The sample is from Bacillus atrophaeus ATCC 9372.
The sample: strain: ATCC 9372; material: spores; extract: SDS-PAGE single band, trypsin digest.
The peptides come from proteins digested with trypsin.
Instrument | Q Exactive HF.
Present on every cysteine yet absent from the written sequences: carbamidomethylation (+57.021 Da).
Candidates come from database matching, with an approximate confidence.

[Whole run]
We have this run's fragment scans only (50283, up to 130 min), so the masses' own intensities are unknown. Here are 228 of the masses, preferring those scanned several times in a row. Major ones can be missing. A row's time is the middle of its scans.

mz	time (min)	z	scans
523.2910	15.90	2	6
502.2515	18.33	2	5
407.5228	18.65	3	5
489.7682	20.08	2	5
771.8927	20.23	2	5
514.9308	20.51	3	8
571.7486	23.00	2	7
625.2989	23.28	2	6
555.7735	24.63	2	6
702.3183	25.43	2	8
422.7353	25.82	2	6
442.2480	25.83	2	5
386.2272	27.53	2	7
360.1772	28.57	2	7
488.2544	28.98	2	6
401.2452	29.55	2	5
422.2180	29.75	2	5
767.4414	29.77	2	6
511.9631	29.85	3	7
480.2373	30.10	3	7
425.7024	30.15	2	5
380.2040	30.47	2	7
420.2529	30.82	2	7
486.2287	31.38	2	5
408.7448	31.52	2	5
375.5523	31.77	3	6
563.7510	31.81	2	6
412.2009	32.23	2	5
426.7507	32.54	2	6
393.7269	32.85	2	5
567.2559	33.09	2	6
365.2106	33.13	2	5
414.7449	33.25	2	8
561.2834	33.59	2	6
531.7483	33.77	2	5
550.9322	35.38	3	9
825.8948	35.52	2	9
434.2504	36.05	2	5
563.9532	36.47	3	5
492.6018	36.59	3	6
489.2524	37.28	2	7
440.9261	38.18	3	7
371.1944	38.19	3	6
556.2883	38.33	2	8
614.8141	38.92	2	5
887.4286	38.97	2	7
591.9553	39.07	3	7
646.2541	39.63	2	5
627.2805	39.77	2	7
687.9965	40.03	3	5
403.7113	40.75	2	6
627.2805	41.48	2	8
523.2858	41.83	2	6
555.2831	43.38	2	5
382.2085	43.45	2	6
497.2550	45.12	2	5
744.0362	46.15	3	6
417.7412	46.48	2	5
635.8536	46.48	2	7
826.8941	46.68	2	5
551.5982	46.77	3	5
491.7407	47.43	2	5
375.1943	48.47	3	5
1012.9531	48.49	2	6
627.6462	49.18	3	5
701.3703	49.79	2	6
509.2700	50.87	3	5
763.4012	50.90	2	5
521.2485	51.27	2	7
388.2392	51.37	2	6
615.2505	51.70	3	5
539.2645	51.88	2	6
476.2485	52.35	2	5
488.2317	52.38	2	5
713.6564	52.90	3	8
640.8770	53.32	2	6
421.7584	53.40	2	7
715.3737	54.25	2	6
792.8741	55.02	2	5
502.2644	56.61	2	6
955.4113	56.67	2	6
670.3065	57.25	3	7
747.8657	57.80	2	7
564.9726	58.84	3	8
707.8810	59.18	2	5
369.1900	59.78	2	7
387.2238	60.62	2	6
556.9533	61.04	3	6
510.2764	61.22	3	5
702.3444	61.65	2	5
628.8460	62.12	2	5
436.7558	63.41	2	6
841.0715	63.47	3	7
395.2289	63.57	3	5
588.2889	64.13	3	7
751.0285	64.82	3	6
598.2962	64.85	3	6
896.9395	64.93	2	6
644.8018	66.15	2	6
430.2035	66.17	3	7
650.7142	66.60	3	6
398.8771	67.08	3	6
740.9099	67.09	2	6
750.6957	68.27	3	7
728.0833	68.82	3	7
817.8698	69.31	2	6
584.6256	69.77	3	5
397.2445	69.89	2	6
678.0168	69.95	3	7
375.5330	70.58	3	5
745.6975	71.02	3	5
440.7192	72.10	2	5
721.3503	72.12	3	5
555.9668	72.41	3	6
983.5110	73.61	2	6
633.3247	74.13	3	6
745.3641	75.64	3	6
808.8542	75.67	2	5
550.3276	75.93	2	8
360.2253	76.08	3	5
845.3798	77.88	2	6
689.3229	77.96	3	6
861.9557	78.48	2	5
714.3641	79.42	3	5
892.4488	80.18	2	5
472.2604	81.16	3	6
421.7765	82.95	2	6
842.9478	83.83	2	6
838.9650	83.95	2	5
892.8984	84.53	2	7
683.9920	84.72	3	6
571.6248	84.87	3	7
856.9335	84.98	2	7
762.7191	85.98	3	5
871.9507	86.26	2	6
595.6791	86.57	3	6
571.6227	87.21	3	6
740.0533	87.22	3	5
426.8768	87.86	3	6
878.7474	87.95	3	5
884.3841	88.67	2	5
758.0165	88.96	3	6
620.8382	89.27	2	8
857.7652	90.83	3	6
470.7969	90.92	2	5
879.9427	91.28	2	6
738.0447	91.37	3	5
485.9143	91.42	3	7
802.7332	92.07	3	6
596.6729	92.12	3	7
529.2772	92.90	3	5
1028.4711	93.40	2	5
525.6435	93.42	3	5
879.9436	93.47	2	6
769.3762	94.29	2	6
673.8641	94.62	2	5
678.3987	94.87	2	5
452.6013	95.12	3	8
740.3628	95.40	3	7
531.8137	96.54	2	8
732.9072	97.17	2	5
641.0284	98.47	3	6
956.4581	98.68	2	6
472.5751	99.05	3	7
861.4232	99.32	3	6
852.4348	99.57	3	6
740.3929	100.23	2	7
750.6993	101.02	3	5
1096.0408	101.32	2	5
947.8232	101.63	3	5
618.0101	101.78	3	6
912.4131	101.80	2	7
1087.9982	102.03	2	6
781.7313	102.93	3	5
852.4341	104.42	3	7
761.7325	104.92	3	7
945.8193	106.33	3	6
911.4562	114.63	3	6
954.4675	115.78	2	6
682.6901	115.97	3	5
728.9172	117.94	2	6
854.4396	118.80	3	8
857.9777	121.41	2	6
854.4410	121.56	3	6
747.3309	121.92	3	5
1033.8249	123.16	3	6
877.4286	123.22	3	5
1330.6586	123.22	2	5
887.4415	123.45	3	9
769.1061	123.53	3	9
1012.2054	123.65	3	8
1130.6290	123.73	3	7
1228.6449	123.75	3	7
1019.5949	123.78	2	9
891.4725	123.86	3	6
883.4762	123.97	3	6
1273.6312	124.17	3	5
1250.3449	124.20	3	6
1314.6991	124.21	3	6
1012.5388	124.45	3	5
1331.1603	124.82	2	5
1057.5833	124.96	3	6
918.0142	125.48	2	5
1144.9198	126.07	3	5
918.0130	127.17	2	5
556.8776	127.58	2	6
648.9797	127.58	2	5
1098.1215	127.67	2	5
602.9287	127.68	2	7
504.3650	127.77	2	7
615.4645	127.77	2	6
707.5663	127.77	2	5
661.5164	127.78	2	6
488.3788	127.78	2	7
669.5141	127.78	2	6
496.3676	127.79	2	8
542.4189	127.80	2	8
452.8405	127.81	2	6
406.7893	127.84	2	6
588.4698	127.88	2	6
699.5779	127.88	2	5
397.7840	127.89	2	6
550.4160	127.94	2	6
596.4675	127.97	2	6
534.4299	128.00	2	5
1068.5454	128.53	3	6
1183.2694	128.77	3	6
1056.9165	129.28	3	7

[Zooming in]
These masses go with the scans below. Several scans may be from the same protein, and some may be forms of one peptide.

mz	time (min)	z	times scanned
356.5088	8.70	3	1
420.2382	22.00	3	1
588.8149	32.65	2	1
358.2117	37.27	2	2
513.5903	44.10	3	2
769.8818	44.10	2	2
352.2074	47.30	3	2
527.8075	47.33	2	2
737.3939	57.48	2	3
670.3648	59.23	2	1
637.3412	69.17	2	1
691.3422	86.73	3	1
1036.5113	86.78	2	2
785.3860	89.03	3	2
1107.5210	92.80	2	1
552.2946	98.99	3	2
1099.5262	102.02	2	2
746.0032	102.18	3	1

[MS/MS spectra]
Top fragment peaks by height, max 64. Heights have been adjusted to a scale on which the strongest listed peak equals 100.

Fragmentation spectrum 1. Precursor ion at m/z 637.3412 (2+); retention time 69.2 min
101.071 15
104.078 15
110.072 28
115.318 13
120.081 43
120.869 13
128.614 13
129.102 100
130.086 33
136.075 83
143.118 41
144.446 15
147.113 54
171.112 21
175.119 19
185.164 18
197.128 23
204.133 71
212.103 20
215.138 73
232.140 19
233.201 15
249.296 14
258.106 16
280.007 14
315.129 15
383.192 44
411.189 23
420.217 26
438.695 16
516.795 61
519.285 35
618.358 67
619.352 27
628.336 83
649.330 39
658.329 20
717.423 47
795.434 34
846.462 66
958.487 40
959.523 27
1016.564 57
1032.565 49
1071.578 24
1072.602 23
Ranked matches:
#1 QEGIEVVVSTGR | 99%
Source protein: Phosphatase (BATR1942_16075, A0ABM5M1W1)
Fragment assignments: 101.071 = a_1; 175.119 = y_1; 232.140 = y_2; 258.106 = b_2; 315.129 = b_3; 411.189 = b_4-NH3; 420.217 = y_4; 519.285 = y_5; 618.358 = y_6; 628.336 = precursor-H2O²⁺; 717.423 = y_7; 846.462 = y_8; 1016.564 = y_10

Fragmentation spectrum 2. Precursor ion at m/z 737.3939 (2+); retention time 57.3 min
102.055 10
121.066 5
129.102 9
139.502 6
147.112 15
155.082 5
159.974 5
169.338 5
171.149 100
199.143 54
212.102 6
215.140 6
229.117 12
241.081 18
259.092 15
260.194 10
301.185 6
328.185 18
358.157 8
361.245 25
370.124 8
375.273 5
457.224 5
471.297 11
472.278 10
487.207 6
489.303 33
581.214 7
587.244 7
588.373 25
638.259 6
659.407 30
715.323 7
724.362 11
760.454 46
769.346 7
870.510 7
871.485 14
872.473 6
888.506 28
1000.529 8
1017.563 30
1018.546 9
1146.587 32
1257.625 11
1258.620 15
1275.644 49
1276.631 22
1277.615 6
Ranked matches:
#1 VVEEEQTAVQTLK | 99%
Source protein: Protease HtpX homolog (htpX, A0ABM5LVH3)
Fragment assignments: 102.055 = immonium E; 129.102 = y_1-H2O; 147.112 = y_1; 171.149 = a_2; 199.143 = b_2; 215.140 = int(TL); 229.117 = int(VE); 241.081 = int(EE-H2O); 259.092 = int(EE); 260.194 = y_2; 328.185 = b_3; 358.157 = int(VEE); 361.245 = y_3; 457.224 = b_4; 471.297 = y_4-H2O; 472.278 = y_4-NH3; 489.303 = y_4; 588.373 = y_5; 659.407 = y_6; 760.454 = y_7; 870.510 = y_8-H2O; 871.485 = y_8-NH3; 888.506 = y_8; 1000.529 = y_9-NH3; 1017.563 = y_9; 1146.587 = y_10; 1257.625 = y_11-H2O; 1258.620 = y_11-NH3; 1275.644 = y_11

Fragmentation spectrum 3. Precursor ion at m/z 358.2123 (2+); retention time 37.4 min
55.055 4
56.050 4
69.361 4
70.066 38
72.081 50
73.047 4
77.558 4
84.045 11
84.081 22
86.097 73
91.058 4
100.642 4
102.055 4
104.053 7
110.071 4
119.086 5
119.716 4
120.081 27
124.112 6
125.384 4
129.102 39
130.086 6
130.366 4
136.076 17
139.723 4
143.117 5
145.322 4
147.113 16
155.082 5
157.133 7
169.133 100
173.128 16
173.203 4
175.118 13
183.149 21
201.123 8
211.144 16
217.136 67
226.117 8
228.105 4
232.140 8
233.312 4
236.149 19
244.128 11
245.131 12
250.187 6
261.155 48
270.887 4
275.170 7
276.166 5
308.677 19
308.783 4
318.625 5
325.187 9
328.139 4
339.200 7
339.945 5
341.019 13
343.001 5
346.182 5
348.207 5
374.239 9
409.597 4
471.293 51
Ranked matches: unidentified

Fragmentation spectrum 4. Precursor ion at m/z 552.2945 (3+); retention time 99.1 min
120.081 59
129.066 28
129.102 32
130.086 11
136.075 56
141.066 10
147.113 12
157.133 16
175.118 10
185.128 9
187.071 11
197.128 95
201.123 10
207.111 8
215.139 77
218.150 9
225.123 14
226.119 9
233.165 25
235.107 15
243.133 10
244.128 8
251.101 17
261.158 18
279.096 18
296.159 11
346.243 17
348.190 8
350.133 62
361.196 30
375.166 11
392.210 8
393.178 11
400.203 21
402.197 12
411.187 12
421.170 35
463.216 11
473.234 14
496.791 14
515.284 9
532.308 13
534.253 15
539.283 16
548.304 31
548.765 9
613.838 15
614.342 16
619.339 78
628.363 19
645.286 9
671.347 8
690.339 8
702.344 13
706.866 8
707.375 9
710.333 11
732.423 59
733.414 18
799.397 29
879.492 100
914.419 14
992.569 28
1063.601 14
Ranked matches:
#1 EIADYAIFLASDKAK | 99%
Source protein: 3-hydroxybutyrate dehydrogenase (BATR1942_17505, A0ABM5M2P7)
Fragment assignments: 120.081 = immonium F; 129.102 = y_1-H2O; 130.086 = y_1-NH3; 136.075 = immonium Y; 147.113 = y_1; 157.133 = int(IA-CO); 185.128 = int(IA); 187.071 = int(AD); 201.123 = y_2-NH3; 207.111 = int(YA-CO); 215.139 = a_2; 218.150 = y_2; 225.123 = b_2-H2O; 233.165 = int(IF-CO); 235.107 = int(YA); 243.133 = b_2; 251.101 = int(DY-CO); 261.158 = int(IF); 279.096 = int(DY); 296.159 = b_3-H2O; 346.243 = y_3; 348.190 = int(YAI); 350.133 = int(ADY); 411.187 = b_4-H2O; 421.170 = int(ADYA); 463.216 = int(IADY); 496.791 = y_9²⁺; 532.308 = y_10²⁺; 548.304 = y_5; 613.838 = y_11²⁺; 614.342 = y_11²⁺ 13C; 619.339 = y_6; 645.286 = b_6-H2O; 671.347 = y_12²⁺; 706.866 = y_13²⁺; 732.423 = y_7; 879.492 = y_8; 992.569 = y_9; 1063.601 = y_10
Probable second peptide in the scan: DKTGLLIDPYFSGTK (3+, m/z 552.29): 244.128 = b_2; 392.210 = y_4; 402.197 = b_4; 515.284 = b_5; 539.283 = y_5; 628.363 = b_6; 702.344 = y_6; 799.397 = y_7; 914.419 = y_8

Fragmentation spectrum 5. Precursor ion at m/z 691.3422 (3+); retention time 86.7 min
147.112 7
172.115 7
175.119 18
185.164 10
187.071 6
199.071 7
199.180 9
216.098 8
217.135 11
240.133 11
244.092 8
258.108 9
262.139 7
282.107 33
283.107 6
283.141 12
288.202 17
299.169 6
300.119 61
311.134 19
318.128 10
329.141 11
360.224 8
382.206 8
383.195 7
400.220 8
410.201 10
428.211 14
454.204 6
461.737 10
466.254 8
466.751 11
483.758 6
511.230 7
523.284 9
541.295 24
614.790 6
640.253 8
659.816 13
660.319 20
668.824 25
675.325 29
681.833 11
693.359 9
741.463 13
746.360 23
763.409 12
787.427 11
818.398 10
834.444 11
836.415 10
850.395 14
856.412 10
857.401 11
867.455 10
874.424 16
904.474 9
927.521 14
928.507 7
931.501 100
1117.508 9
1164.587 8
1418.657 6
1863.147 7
Ranked matches:
#1 EGAAVIISDVNEQAGEEAAAK | 99%
Source protein: 3-hydroxybutyrate dehydrogenase (BATR1942_17505, A0ABM5M2P7)
Fragment assignments: 147.112 = y_1; 187.071 = b_2; 258.108 = b_3; 299.169 = int(GAAV); 311.134 = b_4-H2O; 329.141 = b_4; 360.224 = y_4; 400.220 = a_5; 410.201 = b_5-H2O; 428.211 = b_5; 523.284 = b_6-H2O; 541.295 = b_6; 675.325 = y_7; 746.360 = y_8; 856.412 = y_9-H2O; 857.401 = y_9-NH3; 874.424 = y_9; 1117.508 = y_11; 1418.657 = y_14

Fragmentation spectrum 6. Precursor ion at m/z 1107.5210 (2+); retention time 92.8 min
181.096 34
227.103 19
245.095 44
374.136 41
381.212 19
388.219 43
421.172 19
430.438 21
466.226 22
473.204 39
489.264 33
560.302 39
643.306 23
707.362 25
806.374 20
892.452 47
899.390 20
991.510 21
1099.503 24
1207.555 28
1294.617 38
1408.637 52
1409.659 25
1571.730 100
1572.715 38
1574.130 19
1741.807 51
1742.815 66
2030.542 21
Ranked matches:
#1 M[+15.9949]PEVGIYNSSEVNAFATGPSK | 99%
Source protein: Protease HtpX homolog (htpX, A0ABM5LVH3)
Fragment assignments: 181.096 = b_2-CH4SO; 227.103 = int(PE); 245.095 = b_2; 374.136 = b_3; 388.219 = y_4; 466.226 = b_5-CH4SO; 473.204 = b_4; 489.264 = y_5; 560.302 = y_6; 643.306 = b_6; 707.362 = y_7; 806.374 = b_7; 892.452 = y_9; 991.510 = y_10; 1294.617 = y_13; 1408.637 = y_14; 1571.730 = y_15; 1741.807 = y_17; 1742.815 = y_17 13C

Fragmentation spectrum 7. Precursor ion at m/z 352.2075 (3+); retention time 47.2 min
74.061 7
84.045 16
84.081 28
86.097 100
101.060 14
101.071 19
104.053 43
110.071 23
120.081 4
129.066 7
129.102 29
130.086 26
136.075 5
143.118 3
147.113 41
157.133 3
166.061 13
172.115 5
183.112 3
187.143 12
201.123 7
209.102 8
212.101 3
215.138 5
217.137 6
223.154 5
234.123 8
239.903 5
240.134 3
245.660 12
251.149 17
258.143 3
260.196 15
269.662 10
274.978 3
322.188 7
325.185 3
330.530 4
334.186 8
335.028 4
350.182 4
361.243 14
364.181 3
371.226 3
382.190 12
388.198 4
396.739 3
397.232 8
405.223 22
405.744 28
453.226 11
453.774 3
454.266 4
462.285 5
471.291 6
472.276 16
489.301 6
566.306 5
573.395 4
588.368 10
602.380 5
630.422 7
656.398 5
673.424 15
Ranked matches:
#1 MIHALQTLK | 99%
Source protein: Protease HtpX homolog (htpX, A0ABM5LVH3)
Fragment assignments: 74.061 = y_1²⁺; 84.045 = immonium Q-NH3; 84.081 = immonium K-NH3; 86.097 = immonium L/I; 101.071 = immonium Q; 104.053 = immonium M; 110.071 = immonium H; 129.102 = y_1-H2O; 130.086 = y_1-NH3; 147.113 = y_1; 187.143 = int(TL-CO); 209.102 = int(HA); 215.138 = int(TL); 217.137 = a_2; 223.154 = int(IH-CO); 251.149 = int(IH); 260.196 = y_2; 322.188 = int(IHA); 361.243 = y_3; 364.181 = b_3-H2O; 382.190 = b_3; 396.739 = y_7-H2O²⁺; 397.232 = y_7-NH3²⁺; 405.744 = y_7²⁺; 453.226 = b_4; 453.774 = y_8-NH3²⁺; 462.285 = y_8²⁺; 471.291 = y_4-H2O; 472.276 = y_4-NH3; 489.301 = y_4; 566.306 = b_5; 602.380 = y_5; 656.398 = y_6-NH3; 673.424 = y_6

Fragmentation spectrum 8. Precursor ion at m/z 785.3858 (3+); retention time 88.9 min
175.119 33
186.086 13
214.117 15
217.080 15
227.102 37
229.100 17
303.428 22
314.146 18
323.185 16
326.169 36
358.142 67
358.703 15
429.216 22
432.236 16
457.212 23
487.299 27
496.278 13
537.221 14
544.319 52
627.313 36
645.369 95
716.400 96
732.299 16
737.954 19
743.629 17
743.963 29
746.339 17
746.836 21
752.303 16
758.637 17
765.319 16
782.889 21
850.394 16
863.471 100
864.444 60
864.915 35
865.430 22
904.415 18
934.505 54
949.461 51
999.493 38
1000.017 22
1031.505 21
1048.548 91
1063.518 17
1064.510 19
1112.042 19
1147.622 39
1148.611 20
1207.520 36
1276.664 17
Ranked matches:
#1 MPEVGIYNSSEVNAFATGPSKR | 99%
Source protein: Protease HtpX homolog (htpX, A0ABM5LVH3)
Fragment assignments: 175.119 = y_1; 186.086 = int(NA); 214.117 = int(VN); 217.080 = int(SE); 227.102 = int(PE); 229.100 = b_2; 323.185 = y_6²⁺; 326.169 = int(PEV); 358.142 = b_3; 358.703 = y_7²⁺; 429.216 = a_4; 432.236 = y_8²⁺; 457.212 = b_4; 487.299 = y_4; 544.319 = y_5; 627.313 = b_6; 645.369 = y_6; 716.400 = y_7; 782.889 = y_15²⁺; 863.471 = y_8; 904.415 = b_8; 934.505 = y_9; 949.461 = y_18²⁺; 1048.548 = y_10; 1063.518 = y_20²⁺; 1112.042 = y_21²⁺; 1147.622 = y_11; 1207.520 = b_11; 1276.664 = y_12

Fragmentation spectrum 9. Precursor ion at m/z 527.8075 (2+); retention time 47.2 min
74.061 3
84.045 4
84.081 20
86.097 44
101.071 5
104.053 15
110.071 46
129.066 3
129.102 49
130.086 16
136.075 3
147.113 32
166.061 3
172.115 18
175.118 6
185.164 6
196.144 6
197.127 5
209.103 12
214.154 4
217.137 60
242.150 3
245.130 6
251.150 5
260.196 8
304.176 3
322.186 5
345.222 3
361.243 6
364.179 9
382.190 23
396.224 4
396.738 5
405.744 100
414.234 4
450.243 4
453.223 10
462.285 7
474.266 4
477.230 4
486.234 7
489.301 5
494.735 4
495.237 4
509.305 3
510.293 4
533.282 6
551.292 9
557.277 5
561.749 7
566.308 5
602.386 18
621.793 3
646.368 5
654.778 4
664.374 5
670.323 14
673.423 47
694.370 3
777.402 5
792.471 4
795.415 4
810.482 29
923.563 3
The same neutral mass as scan 7, at another charge and at about the same time. Recurring here: that scan's y_1, y_2, y_3, y_4, y_5, y_6, y_7²⁺ and y_8²⁺.
Ranked matches:
#1 MIHALQTLK | 99%
Source protein: Protease HtpX homolog (htpX, A0ABM5LVH3)
Fragment assignments: 74.061 = immonium T; 84.045 = immonium Q-NH3; 84.081 = immonium K-NH3; 86.097 = immonium L/I; 101.071 = immonium Q; 104.053 = immonium M; 110.071 = immonium H; 129.102 = y_1-H2O; 130.086 = y_1-NH3; 147.113 = y_1; 209.103 = int(HA); 214.154 = int(LQ-CO); 217.137 = a_2; 242.150 = int(LQ); 245.130 = b_2; 251.150 = int(IH); 260.196 = y_2; 322.186 = int(IHA); 361.243 = y_3; 364.179 = b_3-H2O; 382.190 = b_3; 396.738 = y_7-H2O²⁺; 405.744 = y_7²⁺; 414.234 = int(ALQT); 450.243 = int(HALQ); 453.223 = b_4; 462.285 = y_8²⁺; 489.301 = y_4; 566.308 = b_5; 602.386 = y_5; 673.423 = y_6; 694.370 = b_6; 777.402 = b_7-H2O; 792.471 = y_7-H2O; 795.415 = b_7; 810.482 = y_7; 923.563 = y_8

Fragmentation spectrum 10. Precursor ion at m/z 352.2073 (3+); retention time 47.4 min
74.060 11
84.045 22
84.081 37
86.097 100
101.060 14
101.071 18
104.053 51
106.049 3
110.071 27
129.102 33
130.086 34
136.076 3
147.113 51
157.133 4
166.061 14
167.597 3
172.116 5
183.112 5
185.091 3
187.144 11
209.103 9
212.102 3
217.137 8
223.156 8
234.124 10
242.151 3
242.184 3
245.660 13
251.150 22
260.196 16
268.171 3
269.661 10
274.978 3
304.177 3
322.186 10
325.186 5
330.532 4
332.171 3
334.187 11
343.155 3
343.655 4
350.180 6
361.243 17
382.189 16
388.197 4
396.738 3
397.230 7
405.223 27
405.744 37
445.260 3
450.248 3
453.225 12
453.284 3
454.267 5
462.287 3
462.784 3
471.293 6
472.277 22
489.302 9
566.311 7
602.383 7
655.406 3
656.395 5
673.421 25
Same neutral mass as scan 9, in a different charge state and at about the same time. Shared peaks include scan 9's y_1, y_2, y_3, y_4, y_5, y_6, y_7²⁺ and y_8²⁺.
Ranked matches:
#1 MIHALQTLK | 99%
Source protein: Protease HtpX homolog (htpX, A0ABM5LVH3)
Fragment assignments: 74.060 = y_1²⁺; 84.045 = immonium Q-NH3; 84.081 = immonium K-NH3; 86.097 = immonium L/I; 101.071 = immonium Q; 104.053 = immonium M; 110.071 = immonium H; 129.102 = y_1-H2O; 130.086 = y_1-NH3; 147.113 = y_1; 209.103 = int(HA); 217.137 = a_2; 223.156 = int(IH-CO); 242.151 = int(LQ); 242.184 = y_2-H2O; 251.150 = int(IH); 260.196 = y_2; 322.186 = int(IHA); 361.243 = y_3; 382.189 = b_3; 396.738 = y_7-H2O²⁺; 397.230 = y_7-NH3²⁺; 405.744 = y_7²⁺; 450.248 = int(HALQ); 453.225 = b_4; 453.284 = y_8-H2O²⁺; 462.287 = y_8²⁺; 471.293 = y_4-H2O; 472.277 = y_4-NH3; 489.302 = y_4; 566.311 = b_5; 602.383 = y_5; 655.406 = y_6-H2O; 656.395 = y_6-NH3; 673.421 = y_6

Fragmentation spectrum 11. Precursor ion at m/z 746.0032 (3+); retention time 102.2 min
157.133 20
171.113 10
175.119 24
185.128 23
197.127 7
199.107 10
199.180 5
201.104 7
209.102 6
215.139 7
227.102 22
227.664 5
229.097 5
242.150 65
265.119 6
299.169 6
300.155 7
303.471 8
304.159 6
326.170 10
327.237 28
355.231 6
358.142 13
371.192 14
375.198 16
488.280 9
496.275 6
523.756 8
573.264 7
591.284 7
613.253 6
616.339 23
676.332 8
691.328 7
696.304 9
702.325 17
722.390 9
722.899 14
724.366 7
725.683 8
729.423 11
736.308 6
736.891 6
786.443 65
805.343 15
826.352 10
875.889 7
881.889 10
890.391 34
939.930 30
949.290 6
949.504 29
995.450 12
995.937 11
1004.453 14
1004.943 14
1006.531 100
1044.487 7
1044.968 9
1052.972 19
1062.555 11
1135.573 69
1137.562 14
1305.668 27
Ranked matches: no confident match

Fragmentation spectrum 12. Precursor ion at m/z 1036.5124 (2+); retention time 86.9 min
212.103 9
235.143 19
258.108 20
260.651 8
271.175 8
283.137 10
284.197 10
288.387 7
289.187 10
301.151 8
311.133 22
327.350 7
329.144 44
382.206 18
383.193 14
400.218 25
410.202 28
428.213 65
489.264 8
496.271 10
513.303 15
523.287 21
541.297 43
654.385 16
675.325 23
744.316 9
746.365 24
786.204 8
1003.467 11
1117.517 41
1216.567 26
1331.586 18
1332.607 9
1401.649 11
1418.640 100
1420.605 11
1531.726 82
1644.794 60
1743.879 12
Same neutral mass as scan 5, at another charge and at about the same time. Recurring here: scan 5's b_3, b_4, b_5, b_6, y_7, y_8, y_11 and y_14.
Ranked matches:
#1 EGAAVIISDVNEQAGEEAAAK | 99%
Source protein: 3-hydroxybutyrate dehydrogenase (BATR1942_17505, A0ABM5M2P7)
Fragment assignments: 258.108 = b_3; 271.175 = y_3-H2O; 284.197 = int(AVI); 289.187 = y_3; 301.151 = a_4; 311.133 = b_4-H2O; 329.144 = b_4; 400.218 = a_5; 410.202 = b_5-H2O; 428.213 = b_5; 489.264 = y_5; 513.303 = a_6; 523.287 = b_6-H2O; 541.297 = b_6; 654.385 = b_7; 675.325 = y_7; 746.365 = y_8; 1003.467 = y_10; 1117.517 = y_11; 1216.567 = y_12; 1331.586 = y_13; 1418.640 = y_14; 1531.726 = y_15; 1644.794 = y_16; 1743.879 = y_17

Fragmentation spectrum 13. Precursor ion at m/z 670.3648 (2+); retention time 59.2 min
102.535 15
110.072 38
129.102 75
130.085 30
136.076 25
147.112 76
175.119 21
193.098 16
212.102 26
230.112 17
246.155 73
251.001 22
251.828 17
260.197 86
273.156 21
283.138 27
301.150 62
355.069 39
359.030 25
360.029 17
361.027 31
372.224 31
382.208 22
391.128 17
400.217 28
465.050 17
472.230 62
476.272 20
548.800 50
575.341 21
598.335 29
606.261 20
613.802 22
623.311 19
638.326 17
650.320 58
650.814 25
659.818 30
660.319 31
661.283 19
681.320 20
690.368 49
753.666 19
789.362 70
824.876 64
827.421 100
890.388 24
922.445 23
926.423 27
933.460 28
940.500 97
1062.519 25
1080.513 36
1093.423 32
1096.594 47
Ranked matches:
#1 GSVGVIHDVSEIK | 99%
Source protein: Transcriptional regulator (BATR1942_10355, A0ABM5LZ63)
Fragment assignments: 110.072 = immonium H; 129.102 = y_1-H2O; 130.085 = y_1-NH3; 147.112 = y_1; 260.197 = y_2; 273.156 = a_4; 283.138 = b_4-H2O; 301.150 = b_4; 372.224 = a_5; 382.208 = b_5-H2O; 400.217 = b_5; 476.272 = y_4; 548.800 = y_10²⁺; 575.341 = y_5; 598.335 = y_11²⁺; 690.368 = y_6; 827.421 = y_7; 940.500 = y_8; 1062.519 = b_11-H2O; 1080.513 = b_11; 1096.594 = y_10

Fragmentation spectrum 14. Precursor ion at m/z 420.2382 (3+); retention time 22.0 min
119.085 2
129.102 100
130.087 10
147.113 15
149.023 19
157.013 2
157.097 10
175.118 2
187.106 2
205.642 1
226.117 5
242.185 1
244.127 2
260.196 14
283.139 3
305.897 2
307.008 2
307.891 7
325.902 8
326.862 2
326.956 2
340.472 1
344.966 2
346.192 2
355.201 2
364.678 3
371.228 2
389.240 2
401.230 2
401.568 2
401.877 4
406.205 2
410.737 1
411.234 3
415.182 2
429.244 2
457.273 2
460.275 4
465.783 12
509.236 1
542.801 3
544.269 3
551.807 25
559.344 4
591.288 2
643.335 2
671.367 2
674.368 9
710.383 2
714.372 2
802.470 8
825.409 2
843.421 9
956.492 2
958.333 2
Ranked matches:
#1 GVGDKKDVAEIK | 99%
Source protein: Cytochrome c550 (BATR1942_10905, A0ABN3ZC57)
Fragment assignments: 129.102 = a_2; 130.087 = y_1-NH3; 147.113 = y_1; 157.097 = b_2; 242.185 = y_2-H2O; 244.127 = int(DK); 260.196 = y_2; 371.228 = y_3-H2O; 389.240 = y_3; 401.230 = y_11³⁺; 401.568 = y_11³⁺ 13C; 415.182 = int(DVAE); 429.244 = int(GDKK); 457.273 = y_8-NH3²⁺; 460.275 = y_4; 465.783 = y_8²⁺; 542.801 = y_10-H2O²⁺; 551.807 = y_10²⁺; 559.344 = y_5; 674.368 = y_6; 802.470 = y_7

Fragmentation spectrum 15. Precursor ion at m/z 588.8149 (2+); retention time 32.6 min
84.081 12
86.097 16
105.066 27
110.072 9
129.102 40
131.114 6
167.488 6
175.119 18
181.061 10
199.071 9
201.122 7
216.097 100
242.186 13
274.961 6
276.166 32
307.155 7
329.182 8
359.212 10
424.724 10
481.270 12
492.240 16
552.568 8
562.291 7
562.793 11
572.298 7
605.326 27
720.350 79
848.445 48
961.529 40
Ranked matches:
#1 SQLKDLSETR | 99%
Source protein: 3-hydroxybutyrate dehydrogenase (BATR1942_17505, A0ABM5M2P7)
Fragment assignments: 84.081 = immonium K-NH3; 86.097 = immonium L/I; 175.119 = y_1; 199.071 = b_2-NH3; 201.122 = int(LS); 216.097 = b_2; 242.186 = int(LK); 276.166 = y_2; 329.182 = b_3; 424.724 = y_7²⁺; 481.270 = y_8²⁺; 492.240 = y_4; 572.298 = b_5; 605.326 = y_5; 720.350 = y_6; 848.445 = y_7; 961.529 = y_8

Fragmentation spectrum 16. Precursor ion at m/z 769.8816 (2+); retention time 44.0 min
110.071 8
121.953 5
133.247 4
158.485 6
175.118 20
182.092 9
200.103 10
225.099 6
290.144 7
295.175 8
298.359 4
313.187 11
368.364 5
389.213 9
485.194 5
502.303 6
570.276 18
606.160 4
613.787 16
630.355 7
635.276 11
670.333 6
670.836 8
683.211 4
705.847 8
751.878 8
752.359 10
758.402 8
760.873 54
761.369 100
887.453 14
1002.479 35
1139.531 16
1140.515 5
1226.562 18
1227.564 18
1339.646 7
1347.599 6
Ranked matches:
#1 QALSHDEQQLVDR | 99%
Source protein: Protease HtpX homolog (htpX, A0ABM5LVH3)
Fragment assignments: 110.071 = immonium H; 175.118 = y_1; 182.092 = b_2-H2O; 200.103 = b_2; 225.099 = int(SH); 290.144 = y_2; 295.175 = b_3-H2O; 313.187 = b_3; 389.213 = y_3; 502.303 = y_4; 570.276 = y_9²⁺; 613.787 = y_10²⁺; 630.355 = y_5; 635.276 = b_6-NH3; 670.333 = y_11²⁺; 670.836 = y_11²⁺ 13C; 705.847 = y_12²⁺; 758.402 = y_6; 760.873 = precursor-H2O²⁺; 761.369 = precursor-NH3²⁺; 887.453 = y_7; 1002.479 = y_8; 1139.531 = y_9; 1226.562 = y_10; 1227.564 = y_10 13C; 1339.646 = y_11; 1347.599 = b_12-NH3

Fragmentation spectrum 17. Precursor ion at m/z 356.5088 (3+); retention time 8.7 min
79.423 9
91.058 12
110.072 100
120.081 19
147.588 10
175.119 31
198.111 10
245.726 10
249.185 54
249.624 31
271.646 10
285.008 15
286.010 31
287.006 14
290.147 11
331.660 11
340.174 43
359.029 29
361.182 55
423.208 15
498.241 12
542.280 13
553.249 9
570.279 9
Ranked matches:
#1 HREFHADR | 99%
Source protein: Protease HtpX homolog (htpX, A0ABM5LVH3)
Fragment assignments: 110.072 = immonium H; 120.081 = immonium F; 147.588 = b_2²⁺; 175.119 = y_1; 249.624 = y_4²⁺; 290.147 = y_2; 361.182 = y_3; 423.208 = b_3; 498.241 = y_4; 542.280 = a_4; 553.249 = b_4-NH3; 570.279 = b_4

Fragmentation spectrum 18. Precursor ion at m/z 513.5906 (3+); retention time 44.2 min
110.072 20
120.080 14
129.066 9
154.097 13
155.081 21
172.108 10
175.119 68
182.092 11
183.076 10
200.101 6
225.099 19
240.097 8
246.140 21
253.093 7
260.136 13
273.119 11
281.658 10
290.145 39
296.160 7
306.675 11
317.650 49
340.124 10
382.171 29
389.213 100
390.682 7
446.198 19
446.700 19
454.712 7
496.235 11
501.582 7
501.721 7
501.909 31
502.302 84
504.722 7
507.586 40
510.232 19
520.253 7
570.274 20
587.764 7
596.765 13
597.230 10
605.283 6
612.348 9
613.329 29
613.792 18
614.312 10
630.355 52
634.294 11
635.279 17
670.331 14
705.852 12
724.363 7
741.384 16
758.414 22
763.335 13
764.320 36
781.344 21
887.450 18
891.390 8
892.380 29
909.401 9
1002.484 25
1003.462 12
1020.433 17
The same neutral mass as scan 16, in a different charge state and at about the same time. The peaks in common include scan 16's y_5, y_6, y_7, y_8, y_9²⁺, y_10²⁺, y_11²⁺ and y_12²⁺.
Ranked matches:
#1 QALSHDEQQLVDR | 99%
Source protein: Protease HtpX homolog (htpX, A0ABM5LVH3)
Fragment assignments: 110.072 = immonium H; 172.108 = a_2; 175.119 = y_1; 182.092 = b_2-H2O; 183.076 = b_2-NH3; 200.101 = b_2; 225.099 = int(SH); 253.093 = int(HD); 260.136 = b_5-H2O²⁺; 273.119 = y_2-NH3; 290.145 = y_2; 296.160 = b_3-NH3; 306.675 = y_5-H2O²⁺; 317.650 = b_6-H2O²⁺; 340.124 = int(SHD); 382.171 = b_7-H2O²⁺; 389.213 = y_3; 446.198 = b_8-H2O²⁺; 446.700 = b_8-H2O²⁺ 13C; 502.302 = y_4; 507.586 = precursor-H2O³⁺; 510.232 = b_9-H2O²⁺; 520.253 = b_5-NH3; 570.274 = y_9²⁺; 605.283 = y_10-NH3²⁺; 612.348 = y_5-H2O; 613.329 = y_5-NH3; 613.792 = y_10²⁺; 630.355 = y_5; 634.294 = b_6-H2O; 635.279 = b_6-NH3; 670.331 = y_11²⁺; 705.852 = y_12²⁺; 741.384 = y_6-NH3; 758.414 = y_6; 763.335 = b_7-H2O; 764.320 = b_7-NH3; 781.344 = b_7; 887.450 = y_7; 891.390 = b_8-H2O; 892.380 = b_8-NH3; 909.401 = b_8; 1002.484 = y_8; 1020.433 = b_9-NH3

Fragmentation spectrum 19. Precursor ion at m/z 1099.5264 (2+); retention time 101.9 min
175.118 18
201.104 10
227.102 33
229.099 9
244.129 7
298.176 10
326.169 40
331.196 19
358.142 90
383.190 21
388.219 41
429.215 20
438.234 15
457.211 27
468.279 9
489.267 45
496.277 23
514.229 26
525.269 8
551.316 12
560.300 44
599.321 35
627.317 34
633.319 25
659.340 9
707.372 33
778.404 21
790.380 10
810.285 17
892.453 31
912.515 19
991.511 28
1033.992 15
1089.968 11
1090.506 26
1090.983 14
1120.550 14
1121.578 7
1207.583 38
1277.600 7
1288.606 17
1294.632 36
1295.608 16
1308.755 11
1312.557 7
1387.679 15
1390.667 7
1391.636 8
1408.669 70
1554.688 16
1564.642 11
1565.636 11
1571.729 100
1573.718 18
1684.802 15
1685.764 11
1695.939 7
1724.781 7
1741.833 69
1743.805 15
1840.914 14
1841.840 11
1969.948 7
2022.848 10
Compared with scan 6, this peptide measures about 15.99 Da lighter. The peaks in common include scan 6's y_5, y_6, y_7, y_9, y_10, y_13, y_15 and y_17. Shifted by that mass: scan 6's b_2 to 229.099, b_3 to 358.142, b_4 to 457.211, b_6 to 627.317, b_7 to 790.380.
Ranked matches:
#1 MPEVGIYNSSEVNAFATGPSK | 99%
Source protein: Protease HtpX homolog (htpX, A0ABM5LVH3)
Fragment assignments: 201.104 = a_2; 227.102 = int(PE); 229.099 = b_2; 326.169 = int(PEV); 331.196 = y_3; 358.142 = b_3; 383.190 = int(PEVG); 388.219 = y_4; 429.215 = a_4; 457.211 = b_4; 489.267 = y_5; 496.277 = int(PEVGI); 514.229 = b_5; 560.300 = y_6; 599.321 = a_6; 627.317 = b_6; 659.340 = int(PEVGIY); 707.372 = y_7; 778.404 = y_8; 790.380 = b_7; 892.453 = y_9; 991.511 = y_10; 1033.992 = y_20²⁺; 1090.506 = precursor-H2O²⁺; 1120.550 = y_11; 1207.583 = y_12; 1277.600 = y_13-NH3; 1288.606 = b_12-H2O; 1294.632 = y_13; 1390.667 = y_14-H2O; 1391.636 = y_14-NH3; 1408.669 = y_14; 1554.688 = y_15-NH3; 1571.729 = y_15; 1684.802 = y_16; 1724.781 = y_17-NH3; 1741.833 = y_17; 1840.914 = y_18; 1969.948 = y_19

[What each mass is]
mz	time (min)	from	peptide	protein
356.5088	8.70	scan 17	HREFHADR	htpX
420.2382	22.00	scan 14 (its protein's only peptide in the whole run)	GVGDKKDVAEIK	Cytochrome c550 (A0ABN3ZC57) (rests on one peptide)
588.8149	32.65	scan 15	SQLKDLSETR	3-hydroxybutyrate dehydrogenase (A0ABM5M2P7)
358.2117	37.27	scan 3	unassigned	-
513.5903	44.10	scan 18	QALSHDEQQLVDR	htpX
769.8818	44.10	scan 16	QALSHDEQQLVDR	htpX
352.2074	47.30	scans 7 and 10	MIHALQTLK	htpX
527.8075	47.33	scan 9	MIHALQTLK	htpX
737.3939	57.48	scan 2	VVEEEQTAVQTLK	htpX
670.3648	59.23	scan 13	GSVGVIHDVSEIK	Transcriptional regulator (A0ABM5LZ63)
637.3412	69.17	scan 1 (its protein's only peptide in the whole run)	QEGIEVVVSTGR	Phosphatase (A0ABM5M1W1) (rests on one peptide)
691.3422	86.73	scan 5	EGAAVIISDVNEQAGEEAAAK	3-hydroxybutyrate dehydrogenase (A0ABM5M2P7)
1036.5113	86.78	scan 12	EGAAVIISDVNEQAGEEAAAK	3-hydroxybutyrate dehydrogenase (A0ABM5M2P7)
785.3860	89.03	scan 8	MPEVGIYNSSEVNAFATGPSKR	htpX
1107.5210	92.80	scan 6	M[+15.9949]PEVGIYNSSEVNAFATGPSK	htpX
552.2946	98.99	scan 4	EIADYAIFLASDKAK	3-hydroxybutyrate dehydrogenase (A0ABM5M2P7)
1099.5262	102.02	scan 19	MPEVGIYNSSEVNAFATGPSK	htpX
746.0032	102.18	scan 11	unassigned	-

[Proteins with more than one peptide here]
- Scans 2, 6, 7, 8, 9, 10, 16, 17, 18 and 19: 6 peptides of Protease HtpX homolog (htpX, A0ABM5LVH3). These scans cover residues 84-96, 109-130, 228-235, 246-254 and 260-272 of its 298 residues.
- Scans 4, 5, 12 and 15: 3 peptides of 3-hydroxybutyrate dehydrogenase (BATR1942_17505, A0ABM5M2P7). These scans cover residues 30-50, 196-205 and 231-245 of its 261 residues.